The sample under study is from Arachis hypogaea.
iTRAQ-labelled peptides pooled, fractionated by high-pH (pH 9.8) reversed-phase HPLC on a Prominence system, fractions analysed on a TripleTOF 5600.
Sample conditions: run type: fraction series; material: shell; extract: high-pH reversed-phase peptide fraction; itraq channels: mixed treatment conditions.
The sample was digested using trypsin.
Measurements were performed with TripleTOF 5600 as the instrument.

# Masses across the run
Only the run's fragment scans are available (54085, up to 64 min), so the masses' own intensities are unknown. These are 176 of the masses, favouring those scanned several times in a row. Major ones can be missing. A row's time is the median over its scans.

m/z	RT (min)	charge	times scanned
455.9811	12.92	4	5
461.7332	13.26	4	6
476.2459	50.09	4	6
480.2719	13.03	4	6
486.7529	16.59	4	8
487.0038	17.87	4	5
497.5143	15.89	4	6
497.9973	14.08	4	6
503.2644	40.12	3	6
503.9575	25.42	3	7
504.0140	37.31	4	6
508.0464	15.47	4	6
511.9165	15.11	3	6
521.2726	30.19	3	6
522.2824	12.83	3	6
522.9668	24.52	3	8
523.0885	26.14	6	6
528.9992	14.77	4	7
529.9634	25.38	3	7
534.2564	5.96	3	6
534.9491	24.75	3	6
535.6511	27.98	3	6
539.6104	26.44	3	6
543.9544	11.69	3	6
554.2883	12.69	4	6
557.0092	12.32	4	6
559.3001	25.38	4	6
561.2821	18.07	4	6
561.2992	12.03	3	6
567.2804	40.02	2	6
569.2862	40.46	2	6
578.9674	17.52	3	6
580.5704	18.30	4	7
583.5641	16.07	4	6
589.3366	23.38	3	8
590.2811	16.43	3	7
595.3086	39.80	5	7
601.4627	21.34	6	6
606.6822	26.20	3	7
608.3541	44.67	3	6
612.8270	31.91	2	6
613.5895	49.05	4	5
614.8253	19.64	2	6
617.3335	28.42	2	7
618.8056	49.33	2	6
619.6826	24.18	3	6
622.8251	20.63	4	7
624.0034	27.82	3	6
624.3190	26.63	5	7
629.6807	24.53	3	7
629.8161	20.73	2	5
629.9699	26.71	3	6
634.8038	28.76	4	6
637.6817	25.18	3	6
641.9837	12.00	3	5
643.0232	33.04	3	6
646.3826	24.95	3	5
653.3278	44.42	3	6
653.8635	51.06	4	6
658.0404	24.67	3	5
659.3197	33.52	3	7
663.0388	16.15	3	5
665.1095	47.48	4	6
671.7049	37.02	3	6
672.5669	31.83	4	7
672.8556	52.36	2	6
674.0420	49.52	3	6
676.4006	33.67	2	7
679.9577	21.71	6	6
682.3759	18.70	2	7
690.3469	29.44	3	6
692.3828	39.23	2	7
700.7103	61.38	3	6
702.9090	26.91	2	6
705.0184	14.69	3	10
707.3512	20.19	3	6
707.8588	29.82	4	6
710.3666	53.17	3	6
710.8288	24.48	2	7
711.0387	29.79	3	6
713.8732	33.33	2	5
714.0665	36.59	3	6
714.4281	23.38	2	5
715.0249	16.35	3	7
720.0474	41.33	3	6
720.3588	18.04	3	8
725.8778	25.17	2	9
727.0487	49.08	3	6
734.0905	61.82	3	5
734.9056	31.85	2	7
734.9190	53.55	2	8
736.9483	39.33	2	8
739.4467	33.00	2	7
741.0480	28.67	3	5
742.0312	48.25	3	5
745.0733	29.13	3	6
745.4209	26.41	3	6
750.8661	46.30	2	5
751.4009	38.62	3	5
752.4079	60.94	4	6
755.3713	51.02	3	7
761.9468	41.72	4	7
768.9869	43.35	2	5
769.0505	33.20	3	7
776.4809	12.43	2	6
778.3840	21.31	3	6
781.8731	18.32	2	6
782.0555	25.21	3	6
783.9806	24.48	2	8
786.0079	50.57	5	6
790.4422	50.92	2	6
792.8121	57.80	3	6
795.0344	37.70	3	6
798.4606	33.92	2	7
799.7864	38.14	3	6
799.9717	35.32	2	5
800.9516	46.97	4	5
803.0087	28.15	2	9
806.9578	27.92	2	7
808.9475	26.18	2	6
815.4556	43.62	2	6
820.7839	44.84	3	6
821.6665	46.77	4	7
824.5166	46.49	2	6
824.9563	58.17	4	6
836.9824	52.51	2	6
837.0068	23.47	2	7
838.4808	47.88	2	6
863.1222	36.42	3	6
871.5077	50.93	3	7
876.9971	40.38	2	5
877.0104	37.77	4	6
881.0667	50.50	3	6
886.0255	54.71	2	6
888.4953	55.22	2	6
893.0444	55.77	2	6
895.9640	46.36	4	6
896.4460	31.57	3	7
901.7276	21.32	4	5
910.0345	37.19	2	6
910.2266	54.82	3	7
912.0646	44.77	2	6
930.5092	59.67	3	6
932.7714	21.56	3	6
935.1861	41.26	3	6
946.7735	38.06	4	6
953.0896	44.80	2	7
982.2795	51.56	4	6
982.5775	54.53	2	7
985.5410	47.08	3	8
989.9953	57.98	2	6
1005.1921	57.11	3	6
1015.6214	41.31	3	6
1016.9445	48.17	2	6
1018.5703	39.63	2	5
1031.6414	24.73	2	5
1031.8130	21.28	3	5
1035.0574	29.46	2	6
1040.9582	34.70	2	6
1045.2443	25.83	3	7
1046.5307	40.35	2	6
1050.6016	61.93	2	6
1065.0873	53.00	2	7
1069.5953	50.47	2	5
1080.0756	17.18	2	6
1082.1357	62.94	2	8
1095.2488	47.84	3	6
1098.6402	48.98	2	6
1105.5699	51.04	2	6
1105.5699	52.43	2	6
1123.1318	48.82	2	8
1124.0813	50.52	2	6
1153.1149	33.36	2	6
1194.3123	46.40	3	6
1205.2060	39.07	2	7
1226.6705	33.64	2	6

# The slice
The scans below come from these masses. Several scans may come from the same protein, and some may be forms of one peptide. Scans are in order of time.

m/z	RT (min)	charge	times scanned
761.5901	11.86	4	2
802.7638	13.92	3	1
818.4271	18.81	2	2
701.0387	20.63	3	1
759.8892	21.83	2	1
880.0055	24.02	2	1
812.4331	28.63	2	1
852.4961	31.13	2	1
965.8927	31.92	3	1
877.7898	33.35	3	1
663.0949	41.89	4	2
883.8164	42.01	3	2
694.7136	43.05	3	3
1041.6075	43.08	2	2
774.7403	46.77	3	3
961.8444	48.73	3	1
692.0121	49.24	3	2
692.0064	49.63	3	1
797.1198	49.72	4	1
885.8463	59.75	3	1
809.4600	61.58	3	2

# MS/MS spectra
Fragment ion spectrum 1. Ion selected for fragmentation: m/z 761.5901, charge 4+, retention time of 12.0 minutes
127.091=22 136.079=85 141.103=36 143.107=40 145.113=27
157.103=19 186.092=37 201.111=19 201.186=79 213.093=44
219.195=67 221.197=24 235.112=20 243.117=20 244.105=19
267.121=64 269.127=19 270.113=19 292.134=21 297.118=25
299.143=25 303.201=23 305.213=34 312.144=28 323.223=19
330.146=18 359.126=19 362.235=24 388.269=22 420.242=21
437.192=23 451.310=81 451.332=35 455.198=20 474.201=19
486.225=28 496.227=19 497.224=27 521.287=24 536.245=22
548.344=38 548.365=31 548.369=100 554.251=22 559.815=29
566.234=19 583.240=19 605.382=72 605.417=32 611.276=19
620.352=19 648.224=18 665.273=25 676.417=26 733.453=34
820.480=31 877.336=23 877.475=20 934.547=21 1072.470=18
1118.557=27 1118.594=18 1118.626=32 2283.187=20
Interpreted peaks: y1 451.310; y2 548.369; y3 605.382; y3^2 303.201; y4 676.417; y5 733.453; y6 820.480; y10 1118.626; y10^2 559.815; b7 665.273; b9 877.336; b12-18 1072.470; a2 267.121; imm(Y) 136.079; tag ion 305.213
Proposed peptide: MYQGGAGPDVGGAGAGDDDYAPSGGSGAGPK(itraq8) [90%]
From: Heat shock cognate 70 kDa protein (Ahy_A06g027863, A0A445CQ19)

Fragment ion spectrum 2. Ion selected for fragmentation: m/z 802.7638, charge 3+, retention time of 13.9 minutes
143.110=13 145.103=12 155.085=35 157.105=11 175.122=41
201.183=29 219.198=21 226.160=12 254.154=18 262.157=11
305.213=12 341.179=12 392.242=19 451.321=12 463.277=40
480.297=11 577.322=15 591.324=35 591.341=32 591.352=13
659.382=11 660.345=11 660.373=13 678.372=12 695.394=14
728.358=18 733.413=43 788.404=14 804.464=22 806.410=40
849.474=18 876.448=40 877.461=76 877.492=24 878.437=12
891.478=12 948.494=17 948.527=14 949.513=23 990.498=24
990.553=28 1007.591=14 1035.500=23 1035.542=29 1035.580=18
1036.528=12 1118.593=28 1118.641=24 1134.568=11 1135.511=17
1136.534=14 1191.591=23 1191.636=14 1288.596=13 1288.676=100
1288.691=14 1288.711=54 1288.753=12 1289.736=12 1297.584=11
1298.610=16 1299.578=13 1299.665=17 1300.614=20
Interpreted peaks: y1 175.122; y5 577.322; y7 733.413; y8 804.464; y9 891.478; y10 948.527; y11 1035.542; y13 1191.636; y14 1288.691; b1 392.242; b2 463.277; b3 591.341; b4 678.372; b6 877.461; b7 990.553; b8 1118.593; y6-17 659.382; b4-18 660.373; a6 849.474; int PGVS 341.179; tag ion 305.213
Proposed peptide: (itraq8)-SAQSQALQPGVSGSAGVTTLSR [99%]
From: a variant or close relative of Peroxisomal membrane protein PEX14 (Ahy_B09g094983, A0A444XCK2)

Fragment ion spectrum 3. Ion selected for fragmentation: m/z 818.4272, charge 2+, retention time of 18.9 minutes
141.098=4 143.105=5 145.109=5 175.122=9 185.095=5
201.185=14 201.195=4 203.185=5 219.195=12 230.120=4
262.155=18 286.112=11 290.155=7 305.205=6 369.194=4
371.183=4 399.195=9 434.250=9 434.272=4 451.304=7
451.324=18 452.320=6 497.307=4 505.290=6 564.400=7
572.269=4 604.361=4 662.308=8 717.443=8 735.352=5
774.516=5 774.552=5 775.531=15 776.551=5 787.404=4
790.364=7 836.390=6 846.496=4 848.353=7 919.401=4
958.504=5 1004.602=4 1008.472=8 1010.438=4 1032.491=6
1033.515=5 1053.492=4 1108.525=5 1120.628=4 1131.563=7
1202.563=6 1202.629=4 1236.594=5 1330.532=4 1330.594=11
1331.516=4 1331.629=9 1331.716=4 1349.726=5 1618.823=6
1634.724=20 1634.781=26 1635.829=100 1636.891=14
Interpreted peaks: y1 175.122; y7 790.364; y8 919.401; y9 1032.491; y10 1131.563; b1 434.250; b2 505.290; b3 604.361; b4 717.443; b5 846.496
Proposed peptide: (itraq8)-EAVLELNASDDR [90%]
From: AAA+ ATPase domain-containing protein (Ahy_A01g002334, A0A445EQV1)

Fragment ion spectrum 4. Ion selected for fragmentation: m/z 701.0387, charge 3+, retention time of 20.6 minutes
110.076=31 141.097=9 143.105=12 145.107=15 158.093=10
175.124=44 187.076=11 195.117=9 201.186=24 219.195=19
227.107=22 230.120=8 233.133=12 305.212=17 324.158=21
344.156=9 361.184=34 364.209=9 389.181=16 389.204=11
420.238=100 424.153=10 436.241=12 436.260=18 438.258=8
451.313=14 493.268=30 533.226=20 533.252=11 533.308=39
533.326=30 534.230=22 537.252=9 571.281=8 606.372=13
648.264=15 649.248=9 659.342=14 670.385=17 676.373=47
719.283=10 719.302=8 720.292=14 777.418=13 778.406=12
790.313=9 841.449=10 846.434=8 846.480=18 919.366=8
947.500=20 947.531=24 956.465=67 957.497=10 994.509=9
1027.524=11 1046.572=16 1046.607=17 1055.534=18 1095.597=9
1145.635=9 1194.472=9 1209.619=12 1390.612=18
Interpreted peaks: y5 676.373; y7 846.480; y8 947.531; y9 1046.607; b1 420.238; b2 533.326; b3 670.385; b4^2 364.209; b5 841.449; b6 956.465; b7 1055.534; y1-17 158.093; y5-17 659.342; int PYQ 389.181; tag ion 305.212
Proposed peptide: (itraq8)-DIHGNDVVTGIPYQIR [99%]
From: Uncharacterized protein (Ahy_B05g074259, A0A444YYC7)

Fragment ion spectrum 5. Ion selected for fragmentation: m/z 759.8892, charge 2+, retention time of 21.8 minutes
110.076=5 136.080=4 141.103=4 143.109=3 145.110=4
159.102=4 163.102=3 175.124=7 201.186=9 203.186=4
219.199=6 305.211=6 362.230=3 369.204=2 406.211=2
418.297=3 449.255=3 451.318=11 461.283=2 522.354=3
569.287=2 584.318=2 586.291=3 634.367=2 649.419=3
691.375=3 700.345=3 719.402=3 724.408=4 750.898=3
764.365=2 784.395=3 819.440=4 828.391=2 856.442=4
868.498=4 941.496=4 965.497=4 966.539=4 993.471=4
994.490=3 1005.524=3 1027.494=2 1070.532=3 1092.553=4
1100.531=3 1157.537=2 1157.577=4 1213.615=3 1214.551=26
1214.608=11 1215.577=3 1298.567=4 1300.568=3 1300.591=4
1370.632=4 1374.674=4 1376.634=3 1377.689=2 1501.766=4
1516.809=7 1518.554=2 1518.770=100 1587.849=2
Interpreted peaks: y4 586.291; y5 700.345; y6 828.391; y7 941.496; y8 1070.532; y9 1157.577; b1 362.230; b5 819.440; y3-17 406.211; prec-18^2 750.898; tag ion 305.211
Proposed peptide: (itraq8)-GSELQNYFTR [90%]
From: ABC transporter E family member (Ahy_Scaffold1g107279, A0A444WV33)

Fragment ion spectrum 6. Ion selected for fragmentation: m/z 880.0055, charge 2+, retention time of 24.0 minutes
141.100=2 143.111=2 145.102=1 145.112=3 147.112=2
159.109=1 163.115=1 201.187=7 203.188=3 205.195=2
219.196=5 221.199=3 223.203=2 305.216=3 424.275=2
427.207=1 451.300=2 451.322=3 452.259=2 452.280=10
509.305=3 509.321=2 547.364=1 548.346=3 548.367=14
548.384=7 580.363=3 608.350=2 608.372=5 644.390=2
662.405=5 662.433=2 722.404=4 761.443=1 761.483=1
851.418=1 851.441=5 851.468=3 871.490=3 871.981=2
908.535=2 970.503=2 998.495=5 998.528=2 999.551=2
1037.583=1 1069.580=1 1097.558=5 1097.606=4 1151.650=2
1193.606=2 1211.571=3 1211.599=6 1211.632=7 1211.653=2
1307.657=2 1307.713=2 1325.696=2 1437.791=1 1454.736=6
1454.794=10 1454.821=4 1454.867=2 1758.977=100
Interpreted peaks: y1 451.322; y2 548.367; y3 662.405; y4 761.483; y5 908.535; y6 1037.583; y7 1151.650; y9 1307.713; b1 452.280; b2 509.305; b3 608.372; b4 722.404; b5 851.468; b6 998.528; b7 1097.606; b8 1211.632; b8-18 1193.606; prec-17^2 871.490
Proposed peptide: (itraq8)-FGVNEFVNPK(itraq8) [99%]
From: Alcohol dehydrogenase 1 (Ahy_A07g033904, A0A445CAE3)

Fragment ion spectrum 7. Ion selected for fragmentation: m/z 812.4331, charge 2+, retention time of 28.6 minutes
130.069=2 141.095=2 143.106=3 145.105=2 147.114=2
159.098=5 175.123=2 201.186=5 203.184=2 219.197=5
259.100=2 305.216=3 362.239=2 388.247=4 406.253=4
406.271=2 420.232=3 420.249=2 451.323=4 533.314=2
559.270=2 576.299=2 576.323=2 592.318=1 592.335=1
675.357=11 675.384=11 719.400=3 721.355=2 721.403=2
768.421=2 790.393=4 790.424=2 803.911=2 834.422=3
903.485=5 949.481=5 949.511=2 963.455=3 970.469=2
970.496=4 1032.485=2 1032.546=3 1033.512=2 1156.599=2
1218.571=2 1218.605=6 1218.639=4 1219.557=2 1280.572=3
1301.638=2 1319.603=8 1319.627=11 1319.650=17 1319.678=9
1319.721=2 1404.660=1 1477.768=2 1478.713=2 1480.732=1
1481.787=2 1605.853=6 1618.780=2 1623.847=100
Interpreted peaks: y6 576.299; y7 675.384; y8 790.393; y9 903.485; y10 1032.546; y11 1218.605; b1 406.253; b2 592.335; b5 949.481; y6-17 559.270; prec-17^2 803.911; prec 1623.847
Proposed peptide: (itraq8)-TWELDVGGLSSR [90%]
From: DUF7705 domain-containing protein (Ahy_B06g080789, A0A444YJ11)

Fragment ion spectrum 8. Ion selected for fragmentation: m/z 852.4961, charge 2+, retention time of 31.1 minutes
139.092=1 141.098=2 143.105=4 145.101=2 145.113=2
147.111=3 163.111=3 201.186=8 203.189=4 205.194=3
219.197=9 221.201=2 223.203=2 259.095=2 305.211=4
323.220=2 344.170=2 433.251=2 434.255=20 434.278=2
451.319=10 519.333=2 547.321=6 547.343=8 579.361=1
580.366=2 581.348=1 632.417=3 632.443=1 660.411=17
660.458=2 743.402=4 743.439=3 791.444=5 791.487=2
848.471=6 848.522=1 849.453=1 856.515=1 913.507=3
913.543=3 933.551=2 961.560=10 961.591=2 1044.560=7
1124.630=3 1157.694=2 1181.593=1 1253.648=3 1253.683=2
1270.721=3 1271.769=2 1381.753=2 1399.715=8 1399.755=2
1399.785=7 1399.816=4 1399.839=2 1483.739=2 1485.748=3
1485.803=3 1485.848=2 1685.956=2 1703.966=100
Interpreted peaks: y1 451.319; y2 580.366; y3 743.439; y4 856.515; y5 913.543; y6 1044.560; y8 1270.721; b1 434.255; b2 547.343; b3 660.411; b5 848.471; b6 961.560; b7 1124.630; b8 1253.683; a3 632.417; tag ion 305.211
Proposed peptide: (itraq8)-ELLMGIYEK(itraq8) [99%]
From: RNA helicase (Ahy_B02g057246, A0A445ABD6)

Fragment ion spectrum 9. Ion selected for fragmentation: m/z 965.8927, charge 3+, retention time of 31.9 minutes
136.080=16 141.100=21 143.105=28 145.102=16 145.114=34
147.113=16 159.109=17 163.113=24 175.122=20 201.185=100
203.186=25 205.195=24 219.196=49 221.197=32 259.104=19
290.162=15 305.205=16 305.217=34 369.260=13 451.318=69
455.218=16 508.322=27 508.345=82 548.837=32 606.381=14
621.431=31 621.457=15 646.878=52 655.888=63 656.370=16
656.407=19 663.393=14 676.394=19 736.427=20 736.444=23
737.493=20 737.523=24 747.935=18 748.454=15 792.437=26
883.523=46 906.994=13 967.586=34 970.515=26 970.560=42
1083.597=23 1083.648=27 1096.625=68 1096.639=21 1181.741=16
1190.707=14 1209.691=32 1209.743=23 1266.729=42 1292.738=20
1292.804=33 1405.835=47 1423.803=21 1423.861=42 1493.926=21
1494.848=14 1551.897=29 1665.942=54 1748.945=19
Interpreted peaks: y1 451.318; y2 508.345; y3 621.431; y4 736.444; y5 883.523; y6 970.560; y7 1083.648; b1 737.523; b1^2 369.260; b3 967.586; b4 1096.639; b4^2 548.837; b5 1209.743; b6^2 655.888; b7 1423.861; b9 1551.897; b10 1665.942; b11^2 906.994; b6-18^2 646.878; b7-18 1405.835; a5 1181.741
Proposed peptide: (itraq8)-K(itraq8)TEEITLAGNM(ox)LSFDIGK(itraq8) [99%]
From: Leucine-rich repeat-containing N-terminal plant-type domain-containing protein (Ahy_A03g010486, A0A445DM99)

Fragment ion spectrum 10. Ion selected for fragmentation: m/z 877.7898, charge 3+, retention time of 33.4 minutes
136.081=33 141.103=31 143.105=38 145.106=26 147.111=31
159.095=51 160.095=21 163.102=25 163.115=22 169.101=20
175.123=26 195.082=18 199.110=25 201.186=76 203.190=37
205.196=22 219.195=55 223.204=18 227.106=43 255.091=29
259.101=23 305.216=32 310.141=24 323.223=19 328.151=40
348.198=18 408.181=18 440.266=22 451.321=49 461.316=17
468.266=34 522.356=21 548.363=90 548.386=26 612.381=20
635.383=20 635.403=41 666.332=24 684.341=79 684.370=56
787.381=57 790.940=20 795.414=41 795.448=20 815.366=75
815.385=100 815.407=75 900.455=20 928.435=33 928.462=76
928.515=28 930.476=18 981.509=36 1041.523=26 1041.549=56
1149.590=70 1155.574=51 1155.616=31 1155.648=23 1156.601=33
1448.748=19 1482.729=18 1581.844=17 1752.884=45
Interpreted peaks: y1 451.321; y2 548.363; y3 635.403; y4 795.448; y5 981.509; y7 1149.590; b1 468.266; b3 684.341; b4 815.385; b5 928.462; b6 1041.549; b7 1155.616; b10 1482.729; y11-17^2 787.381; y13-17^2 900.455; b3-18 666.332
Proposed peptide: (itraq8)-YSEMIINPETPAWC(cam)SPK(itraq8) [99%]
From: DUF7705 domain-containing protein (Ahy_B06g080789, A0A444YJ11)

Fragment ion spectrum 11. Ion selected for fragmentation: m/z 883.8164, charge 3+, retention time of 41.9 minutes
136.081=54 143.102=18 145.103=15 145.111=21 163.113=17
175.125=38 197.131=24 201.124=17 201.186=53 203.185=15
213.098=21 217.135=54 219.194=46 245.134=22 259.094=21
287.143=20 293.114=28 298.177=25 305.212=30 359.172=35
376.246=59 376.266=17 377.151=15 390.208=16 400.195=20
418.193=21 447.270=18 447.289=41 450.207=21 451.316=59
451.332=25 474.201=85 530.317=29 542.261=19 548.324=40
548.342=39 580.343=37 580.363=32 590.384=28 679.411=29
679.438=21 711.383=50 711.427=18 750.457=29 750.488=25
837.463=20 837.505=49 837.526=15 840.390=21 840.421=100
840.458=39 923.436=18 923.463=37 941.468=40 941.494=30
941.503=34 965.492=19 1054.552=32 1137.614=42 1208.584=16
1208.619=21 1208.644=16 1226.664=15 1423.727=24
Interpreted peaks: y1 451.316; y2 580.363; y3 679.438; y4 750.457; y5 837.505; y18^2 1137.614; b1 376.246; b2 447.289; b3 548.342; b5 840.458; b6 941.494; b7 1054.552; b9 1226.664; b3-18 530.317; b6-18 923.463; b9-18 1208.644; int PFN 359.172; int PFND 474.201; tag ion 305.212
Proposed peptide: (itraq8)-AATYETLTAPFNDLSAVEK(itraq8) [99%]
From: glutamate-1-semialdehyde 2,1-aminomutase (Ahy_A03g016588, A0A445E3R9)

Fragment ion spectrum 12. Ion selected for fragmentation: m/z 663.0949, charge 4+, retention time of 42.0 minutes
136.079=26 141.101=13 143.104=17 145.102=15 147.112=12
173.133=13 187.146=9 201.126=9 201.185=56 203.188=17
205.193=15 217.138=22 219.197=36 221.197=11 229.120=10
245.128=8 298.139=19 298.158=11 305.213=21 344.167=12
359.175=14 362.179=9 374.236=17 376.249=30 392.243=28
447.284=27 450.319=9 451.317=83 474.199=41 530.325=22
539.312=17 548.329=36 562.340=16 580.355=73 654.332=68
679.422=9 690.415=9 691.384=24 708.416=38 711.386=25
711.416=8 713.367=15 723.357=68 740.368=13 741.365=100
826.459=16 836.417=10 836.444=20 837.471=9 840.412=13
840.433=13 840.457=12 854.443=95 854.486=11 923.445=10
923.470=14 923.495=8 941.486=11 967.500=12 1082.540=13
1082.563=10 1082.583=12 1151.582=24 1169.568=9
The same neutral mass as scan 11, in a different charge state and at about the same time. The peaks in common include that scan's b1, b2, b3, b6, y1, y2 and y3.
Interpreted peaks: y1 451.317; y2 580.355; y3 679.422; b1 376.249; b2 447.284; b3 548.329; b4 711.386; b5 840.433; b6 941.486; y2-18 562.340; b3-18 530.325; b6-18 923.470
Proposed peptide: (itraq8)-AATYETLTAPFNDLSAVEK(itraq8) [99%]
From: glutamate-1-semialdehyde 2,1-aminomutase (Ahy_A03g016588, A0A445E3R9)
Apparently also in the isolation window: (itraq8)-SFDSLLDSLQEK(itraq8)/3 at m/z 664.02, with b2 539.312; b3 654.332; y3 708.416; b4 741.365; b5 854.443; b7 1082.563

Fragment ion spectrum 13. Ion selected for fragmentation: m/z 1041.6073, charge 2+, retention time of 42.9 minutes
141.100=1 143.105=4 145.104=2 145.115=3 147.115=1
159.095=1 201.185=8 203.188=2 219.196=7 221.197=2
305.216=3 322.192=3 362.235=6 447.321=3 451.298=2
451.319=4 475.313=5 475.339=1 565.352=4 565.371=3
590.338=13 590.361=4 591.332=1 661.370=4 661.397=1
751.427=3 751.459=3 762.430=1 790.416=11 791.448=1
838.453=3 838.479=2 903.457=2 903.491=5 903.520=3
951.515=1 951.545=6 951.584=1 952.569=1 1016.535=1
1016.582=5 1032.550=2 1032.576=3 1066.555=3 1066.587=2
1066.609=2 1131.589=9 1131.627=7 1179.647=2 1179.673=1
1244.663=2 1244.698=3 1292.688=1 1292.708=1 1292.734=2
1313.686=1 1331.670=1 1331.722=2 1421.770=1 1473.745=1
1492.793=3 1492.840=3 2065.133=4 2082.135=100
Interpreted peaks: y1 451.319; y2 565.352; y3 751.427; y4 838.479; y5 951.545; y6 1066.587; y7 1179.673; y8 1292.734; y9 1421.770; y10 1492.840; b1 362.235; b2 475.313; b3 590.338; b4 661.370; b5 790.416; b6 903.520; b7 1016.582; b8 1131.627; b9 1244.698; b10 1331.722; a2 447.321; prec-18^2 1032.576; prec 2082.135
Proposed peptide: (itraq8)-GLDAELLDLSWNK(itraq8) [99%]
From: Leucine-rich repeat-containing N-terminal plant-type domain-containing protein (Ahy_A03g010486, A0A445DM99)

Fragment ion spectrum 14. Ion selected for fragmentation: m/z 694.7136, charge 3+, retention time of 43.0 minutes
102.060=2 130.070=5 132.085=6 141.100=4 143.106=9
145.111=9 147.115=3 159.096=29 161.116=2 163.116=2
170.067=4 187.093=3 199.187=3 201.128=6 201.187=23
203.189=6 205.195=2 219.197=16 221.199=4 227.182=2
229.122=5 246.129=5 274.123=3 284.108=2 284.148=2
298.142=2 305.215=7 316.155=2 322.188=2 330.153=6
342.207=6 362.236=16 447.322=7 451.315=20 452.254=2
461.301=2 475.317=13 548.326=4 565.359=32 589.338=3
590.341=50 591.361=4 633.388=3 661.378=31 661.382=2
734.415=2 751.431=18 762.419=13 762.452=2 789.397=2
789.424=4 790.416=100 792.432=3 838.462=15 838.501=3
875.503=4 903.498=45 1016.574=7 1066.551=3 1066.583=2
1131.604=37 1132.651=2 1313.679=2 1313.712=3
The same neutral mass as scan 13, in a different charge state and at about the same time. The peaks in common include scan 13's b5, b7, b8, y1, y2, y3, y4 and y6.
Interpreted peaks: y1 451.315; y2 565.359; y3 751.431; y4 838.462; y6 1066.583; b1 362.236; b2 475.317; b3 590.341; b4 661.382; b5 790.416; b6 903.498; b7 1016.574; b8 1131.604; y2-17 548.326; y3-17 734.415; b10-18 1313.712; a2 447.322; a5 762.419; a6 875.503
Proposed peptide: (itraq8)-GLDAELLDLSWNK(itraq8) [99%]
From: Leucine-rich repeat-containing N-terminal plant-type domain-containing protein (Ahy_A03g010486, A0A445DM99)

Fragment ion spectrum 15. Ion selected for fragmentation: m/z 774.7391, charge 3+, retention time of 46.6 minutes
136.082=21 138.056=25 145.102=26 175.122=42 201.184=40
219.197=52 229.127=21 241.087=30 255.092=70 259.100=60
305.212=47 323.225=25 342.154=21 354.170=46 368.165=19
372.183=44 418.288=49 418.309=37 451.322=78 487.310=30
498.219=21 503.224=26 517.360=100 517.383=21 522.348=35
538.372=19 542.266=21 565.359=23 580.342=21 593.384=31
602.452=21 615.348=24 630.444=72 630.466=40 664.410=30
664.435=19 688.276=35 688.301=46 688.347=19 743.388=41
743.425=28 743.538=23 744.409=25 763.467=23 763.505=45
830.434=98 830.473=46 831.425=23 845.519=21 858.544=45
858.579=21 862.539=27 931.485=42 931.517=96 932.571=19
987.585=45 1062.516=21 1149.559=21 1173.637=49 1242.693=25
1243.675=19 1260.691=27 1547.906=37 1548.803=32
Interpreted peaks: y1 175.122; y5 615.348; y7 743.425; y8 830.434; y9 931.485; y10 1062.516; y11 1149.559; b1 418.288; b2 517.360; b3 630.444; b4 743.538; b5 858.544; b6 987.585; b8 1173.637; b9 1260.691; b9-18 1242.693; a3 602.452; tag ion 305.212
Proposed peptide: (itraq8)-IVILDEADSMTSGAQQALR [99%]
From: AAA+ ATPase domain-containing protein (Ahy_A01g002334, A0A445EQV1)

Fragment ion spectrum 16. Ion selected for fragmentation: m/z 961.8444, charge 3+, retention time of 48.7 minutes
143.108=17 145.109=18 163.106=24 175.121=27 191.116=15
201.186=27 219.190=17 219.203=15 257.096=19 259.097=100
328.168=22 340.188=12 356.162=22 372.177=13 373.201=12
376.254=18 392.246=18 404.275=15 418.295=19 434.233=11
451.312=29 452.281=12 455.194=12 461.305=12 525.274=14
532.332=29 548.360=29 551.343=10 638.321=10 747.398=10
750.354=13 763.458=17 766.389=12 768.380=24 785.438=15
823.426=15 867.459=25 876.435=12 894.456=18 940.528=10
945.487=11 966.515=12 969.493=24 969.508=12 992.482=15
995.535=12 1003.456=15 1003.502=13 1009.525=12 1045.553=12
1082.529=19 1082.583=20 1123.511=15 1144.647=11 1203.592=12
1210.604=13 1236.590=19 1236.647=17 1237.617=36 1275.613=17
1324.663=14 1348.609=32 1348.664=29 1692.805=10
Interpreted peaks: y1 175.121; y7 823.426; y8 894.456; y12 1348.664; b1 392.246; b5 768.380; b6 867.459; b7 966.515; b9 1210.604; y9-17 992.482; y23-18^2 1237.617
Proposed peptide: (itraq8)-SASSMVVDELVLPQNDALSFAETR [90%]
From: Virilizer N-terminal domain-containing protein (Ahy_A02g005689, A0A445E7I5)

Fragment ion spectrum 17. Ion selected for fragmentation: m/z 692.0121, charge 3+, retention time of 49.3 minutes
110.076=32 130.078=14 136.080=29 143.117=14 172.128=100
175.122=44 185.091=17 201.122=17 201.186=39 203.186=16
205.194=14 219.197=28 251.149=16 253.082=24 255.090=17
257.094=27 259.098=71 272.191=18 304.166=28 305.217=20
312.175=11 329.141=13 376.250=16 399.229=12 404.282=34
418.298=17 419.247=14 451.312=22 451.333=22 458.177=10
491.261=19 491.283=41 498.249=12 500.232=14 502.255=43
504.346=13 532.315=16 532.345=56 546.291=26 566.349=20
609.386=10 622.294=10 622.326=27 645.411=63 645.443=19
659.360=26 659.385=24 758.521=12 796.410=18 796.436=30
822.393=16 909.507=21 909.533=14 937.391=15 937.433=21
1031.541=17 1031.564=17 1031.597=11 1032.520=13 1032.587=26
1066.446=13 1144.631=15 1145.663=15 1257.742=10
Interpreted peaks: y1 175.122; y2 304.166; y4 546.291; y5 659.360; y6 796.436; y7 909.507; b1 376.250; b2 491.283; b3 622.326; b5 822.393; b6 937.433; b7 1066.446; tag ion 305.217
Proposed peptide: (itraq8)-ADMAEDEVLHLIEER [99%]
From: cysteine--tRNA ligase (Ahy_B09g099866, A0A444XV50)

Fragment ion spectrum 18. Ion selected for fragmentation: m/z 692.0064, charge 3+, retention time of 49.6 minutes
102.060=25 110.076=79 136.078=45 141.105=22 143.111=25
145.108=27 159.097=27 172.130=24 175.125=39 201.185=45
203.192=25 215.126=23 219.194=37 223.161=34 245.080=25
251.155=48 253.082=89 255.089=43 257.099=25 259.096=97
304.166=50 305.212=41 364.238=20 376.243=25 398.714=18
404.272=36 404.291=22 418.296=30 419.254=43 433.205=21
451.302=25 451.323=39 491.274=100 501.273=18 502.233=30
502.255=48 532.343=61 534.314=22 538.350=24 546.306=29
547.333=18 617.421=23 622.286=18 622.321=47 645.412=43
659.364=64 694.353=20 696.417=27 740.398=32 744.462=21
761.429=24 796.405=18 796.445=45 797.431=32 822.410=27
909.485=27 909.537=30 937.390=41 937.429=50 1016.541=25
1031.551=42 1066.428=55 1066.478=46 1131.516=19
The same precursor as scan 17 and at about the same time. The peaks in common include scan 17's b1, b2, b3, b5, b6, y2, y5 and y6.
Interpreted peaks: y2 304.166; y3 433.205; y5 659.364; y6 796.445; y6^2 398.714; y7 909.537; b1 376.243; b2 491.274; b3 622.321; b5 822.410; b6 937.429; b7 1066.478; int LHL 364.238; tag ion 305.212
Proposed peptide: (itraq8)-ADMAEDEVLHLIEER [99%]
From: cysteine--tRNA ligase (Ahy_B09g099866, A0A444XV50)

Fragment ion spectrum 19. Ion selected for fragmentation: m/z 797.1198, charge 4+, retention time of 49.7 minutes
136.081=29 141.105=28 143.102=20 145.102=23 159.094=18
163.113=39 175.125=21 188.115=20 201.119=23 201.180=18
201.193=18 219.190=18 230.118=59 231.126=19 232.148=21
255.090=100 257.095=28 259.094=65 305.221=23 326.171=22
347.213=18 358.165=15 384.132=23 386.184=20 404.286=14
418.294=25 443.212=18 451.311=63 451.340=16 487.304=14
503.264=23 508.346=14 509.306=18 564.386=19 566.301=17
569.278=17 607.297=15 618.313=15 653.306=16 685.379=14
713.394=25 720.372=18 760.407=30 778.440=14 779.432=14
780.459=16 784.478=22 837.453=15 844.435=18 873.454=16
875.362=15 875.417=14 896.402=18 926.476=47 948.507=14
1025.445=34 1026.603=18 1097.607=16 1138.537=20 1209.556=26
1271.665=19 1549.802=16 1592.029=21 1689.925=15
Interpreted peaks: y1 451.311; y9 1271.665; b1 418.294; b5 778.440; b5-18 760.407
Proposed peptide: (itraq8)-IGSESSEYSAEGNGLEMGTEISDSK(itraq8) [25%]; or other [75%]
From: Virilizer N-terminal domain-containing protein (Ahy_A02g005689, A0A445E7I5), if the peptide is right

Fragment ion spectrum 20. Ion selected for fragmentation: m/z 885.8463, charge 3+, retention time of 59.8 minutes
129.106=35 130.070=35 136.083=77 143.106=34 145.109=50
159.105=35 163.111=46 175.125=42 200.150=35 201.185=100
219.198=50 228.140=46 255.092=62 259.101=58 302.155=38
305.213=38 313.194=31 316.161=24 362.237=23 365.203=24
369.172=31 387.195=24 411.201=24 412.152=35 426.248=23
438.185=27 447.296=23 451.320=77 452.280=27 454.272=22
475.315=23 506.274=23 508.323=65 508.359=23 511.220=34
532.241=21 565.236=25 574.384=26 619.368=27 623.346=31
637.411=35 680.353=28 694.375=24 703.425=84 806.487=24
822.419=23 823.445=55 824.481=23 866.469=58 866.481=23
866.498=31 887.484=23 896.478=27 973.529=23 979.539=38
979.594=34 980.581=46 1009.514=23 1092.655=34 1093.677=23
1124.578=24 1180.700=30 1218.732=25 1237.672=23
Interpreted peaks: y1 451.320; y4 823.445; b1 362.237; b2 475.315; b3 574.384; b4 703.425; b5 866.498; b6 979.594; b7 1092.655; y3-18 619.368; tag ion 305.213
Proposed peptide: (itraq8)-GLVEYIISGPVVAMVWEGK(itraq8) [99%]
From: Nucleoside diphosphate kinase (Ahy_A09g045992, Q45W80)

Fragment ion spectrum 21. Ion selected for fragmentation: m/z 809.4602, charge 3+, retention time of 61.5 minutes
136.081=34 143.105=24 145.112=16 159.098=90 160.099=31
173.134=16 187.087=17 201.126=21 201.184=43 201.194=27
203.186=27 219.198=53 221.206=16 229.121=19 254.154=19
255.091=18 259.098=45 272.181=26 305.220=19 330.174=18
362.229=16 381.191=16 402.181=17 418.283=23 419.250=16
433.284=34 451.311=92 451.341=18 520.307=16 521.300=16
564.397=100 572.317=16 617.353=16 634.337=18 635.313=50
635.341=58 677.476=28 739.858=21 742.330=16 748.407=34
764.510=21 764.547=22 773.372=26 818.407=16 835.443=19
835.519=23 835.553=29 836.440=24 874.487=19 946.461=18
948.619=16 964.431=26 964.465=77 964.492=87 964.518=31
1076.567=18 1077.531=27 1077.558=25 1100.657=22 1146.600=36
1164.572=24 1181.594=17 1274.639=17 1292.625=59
Interpreted peaks: y1 451.311; y2 564.397; y3 677.476; y4 764.510; y5 835.553; y5^2 418.283; y6 948.619; b1 362.229; b3 520.307; b4 635.341; b5 748.407; b6 835.443; b7 964.492; b8 1077.558; b9 1164.572; b7-18 946.461; b9-18 1146.600; b10-18 1274.639
Proposed peptide: (itraq8)-GASDISEISQWIASIIK(itraq8) [99%]
From: J domain-containing protein (Ahy_A08g041303, A0A445C2B4)

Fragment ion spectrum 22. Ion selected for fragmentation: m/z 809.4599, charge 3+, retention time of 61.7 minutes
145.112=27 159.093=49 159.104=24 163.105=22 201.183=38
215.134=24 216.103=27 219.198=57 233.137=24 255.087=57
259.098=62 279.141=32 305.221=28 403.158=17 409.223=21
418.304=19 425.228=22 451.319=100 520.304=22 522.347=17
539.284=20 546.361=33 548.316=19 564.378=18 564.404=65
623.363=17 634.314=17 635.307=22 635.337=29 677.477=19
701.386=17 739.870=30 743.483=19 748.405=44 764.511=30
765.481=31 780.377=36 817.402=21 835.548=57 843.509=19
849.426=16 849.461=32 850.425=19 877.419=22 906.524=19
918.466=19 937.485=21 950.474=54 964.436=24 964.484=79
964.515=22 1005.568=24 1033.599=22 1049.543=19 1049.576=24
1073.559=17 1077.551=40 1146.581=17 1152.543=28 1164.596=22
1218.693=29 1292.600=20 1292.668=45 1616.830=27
The same precursor as scan 21 and at about the same time. The peaks in common include that scan's b5, b7, b9, y1, y2, y3, y4 and y5.
Interpreted peaks: y1 451.319; y2 564.404; y3 677.477; y4 764.511; y5 835.548; b3 520.304; b4 635.337; b5 748.405; b7 964.484; b9 1164.596; b10 1292.668; b9-18 1146.581; imm(W) 159.093
Proposed peptide: (itraq8)-GASDISEISQWIASIIK(itraq8) [99%]
From: J domain-containing protein (Ahy_A08g041303, A0A445C2B4)

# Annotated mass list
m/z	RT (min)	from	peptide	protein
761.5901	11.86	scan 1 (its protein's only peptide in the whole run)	MYQGGAGPDVGGAGAGDDDYAPSGGSGAGPK(itraq8)	Heat shock cognate 70 kDa protein (A0A445CQ19) (rests on one peptide)
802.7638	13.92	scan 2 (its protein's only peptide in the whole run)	(itraq8)-SAQSQALQPGVSGSAGVTTLSR	a variant or close relative of Peroxisomal membrane protein PEX14 (A0A444XCK2) (rests on one peptide)
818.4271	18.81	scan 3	(itraq8)-EAVLELNASDDR	AAA+ ATPase domain-containing protein (A0A445EQV1)
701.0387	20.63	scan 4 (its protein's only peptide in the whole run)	(itraq8)-DIHGNDVVTGIPYQIR	Uncharacterized protein (A0A444YYC7) (rests on one peptide)
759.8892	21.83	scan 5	(itraq8)-GSELQNYFTR	ABC transporter E family member (A0A444WV33)
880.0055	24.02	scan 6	(itraq8)-FGVNEFVNPK(itraq8)	Alcohol dehydrogenase 1 (A0A445CAE3)
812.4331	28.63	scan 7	(itraq8)-TWELDVGGLSSR	DUF7705 domain-containing protein (A0A444YJ11)
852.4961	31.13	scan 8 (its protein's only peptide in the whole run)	(itraq8)-ELLMGIYEK(itraq8)	RNA helicase (A0A445ABD6) (rests on one peptide)
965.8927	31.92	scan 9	(itraq8)-K(itraq8)TEEITLAGNM(ox)LSFDIGK(itraq8)	Leucine-rich repeat-containing N-terminal plant-type domain-containing protein (A0A445DM99)
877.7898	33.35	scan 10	(itraq8)-YSEMIINPETPAWC(cam)SPK(itraq8)	DUF7705 domain-containing protein (A0A444YJ11)
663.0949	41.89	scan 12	(itraq8)-AATYETLTAPFNDLSAVEK(itraq8)	glutamate-1-semialdehyde 2,1-aminomutase (A0A445E3R9)
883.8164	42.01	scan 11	(itraq8)-AATYETLTAPFNDLSAVEK(itraq8)	glutamate-1-semialdehyde 2,1-aminomutase (A0A445E3R9)
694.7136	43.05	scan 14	(itraq8)-GLDAELLDLSWNK(itraq8)	Leucine-rich repeat-containing N-terminal plant-type domain-containing protein (A0A445DM99)
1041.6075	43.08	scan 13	(itraq8)-GLDAELLDLSWNK(itraq8)	Leucine-rich repeat-containing N-terminal plant-type domain-containing protein (A0A445DM99)
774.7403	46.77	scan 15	(itraq8)-IVILDEADSMTSGAQQALR	AAA+ ATPase domain-containing protein (A0A445EQV1)
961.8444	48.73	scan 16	(itraq8)-SASSMVVDELVLPQNDALSFAETR	Virilizer N-terminal domain-containing protein (A0A445E7I5)
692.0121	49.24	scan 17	(itraq8)-ADMAEDEVLHLIEER	cysteine--tRNA ligase (A0A444XV50)
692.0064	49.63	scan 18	(itraq8)-ADMAEDEVLHLIEER	cysteine--tRNA ligase (A0A444XV50)
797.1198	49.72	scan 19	(itraq8)-IGSESSEYSAEGNGLEMGTEISDSK(itraq8) (only a guess)	Virilizer N-terminal domain-containing protein (A0A445E7I5), if the peptide is right
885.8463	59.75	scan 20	(itraq8)-GLVEYIISGPVVAMVWEGK(itraq8)	Nucleoside diphosphate kinase (Q45W80)
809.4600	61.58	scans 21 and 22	(itraq8)-GASDISEISQWIASIIK(itraq8)	J domain-containing protein (A0A445C2B4)

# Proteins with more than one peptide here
- Scans 3 and 15: 2 peptides of AAA+ ATPase domain-containing protein (Ahy_A01g002334, A0A445EQV1). These scans cover residues 77-88 and 114-132 of its 363 residues.
- Scans 7 and 10: 2 peptides of DUF7705 domain-containing protein (Ahy_B06g080789, A0A444YJ11). These scans cover residues 349-365 and 453-464 of its 514 residues.
- Scans 9, 13 and 14: 2 peptides of Leucine-rich repeat-containing N-terminal plant-type domain-containing protein (Ahy_A03g010486, A0A445DM99). These scans cover residues 222-234 and 248-265 of its 342 residues.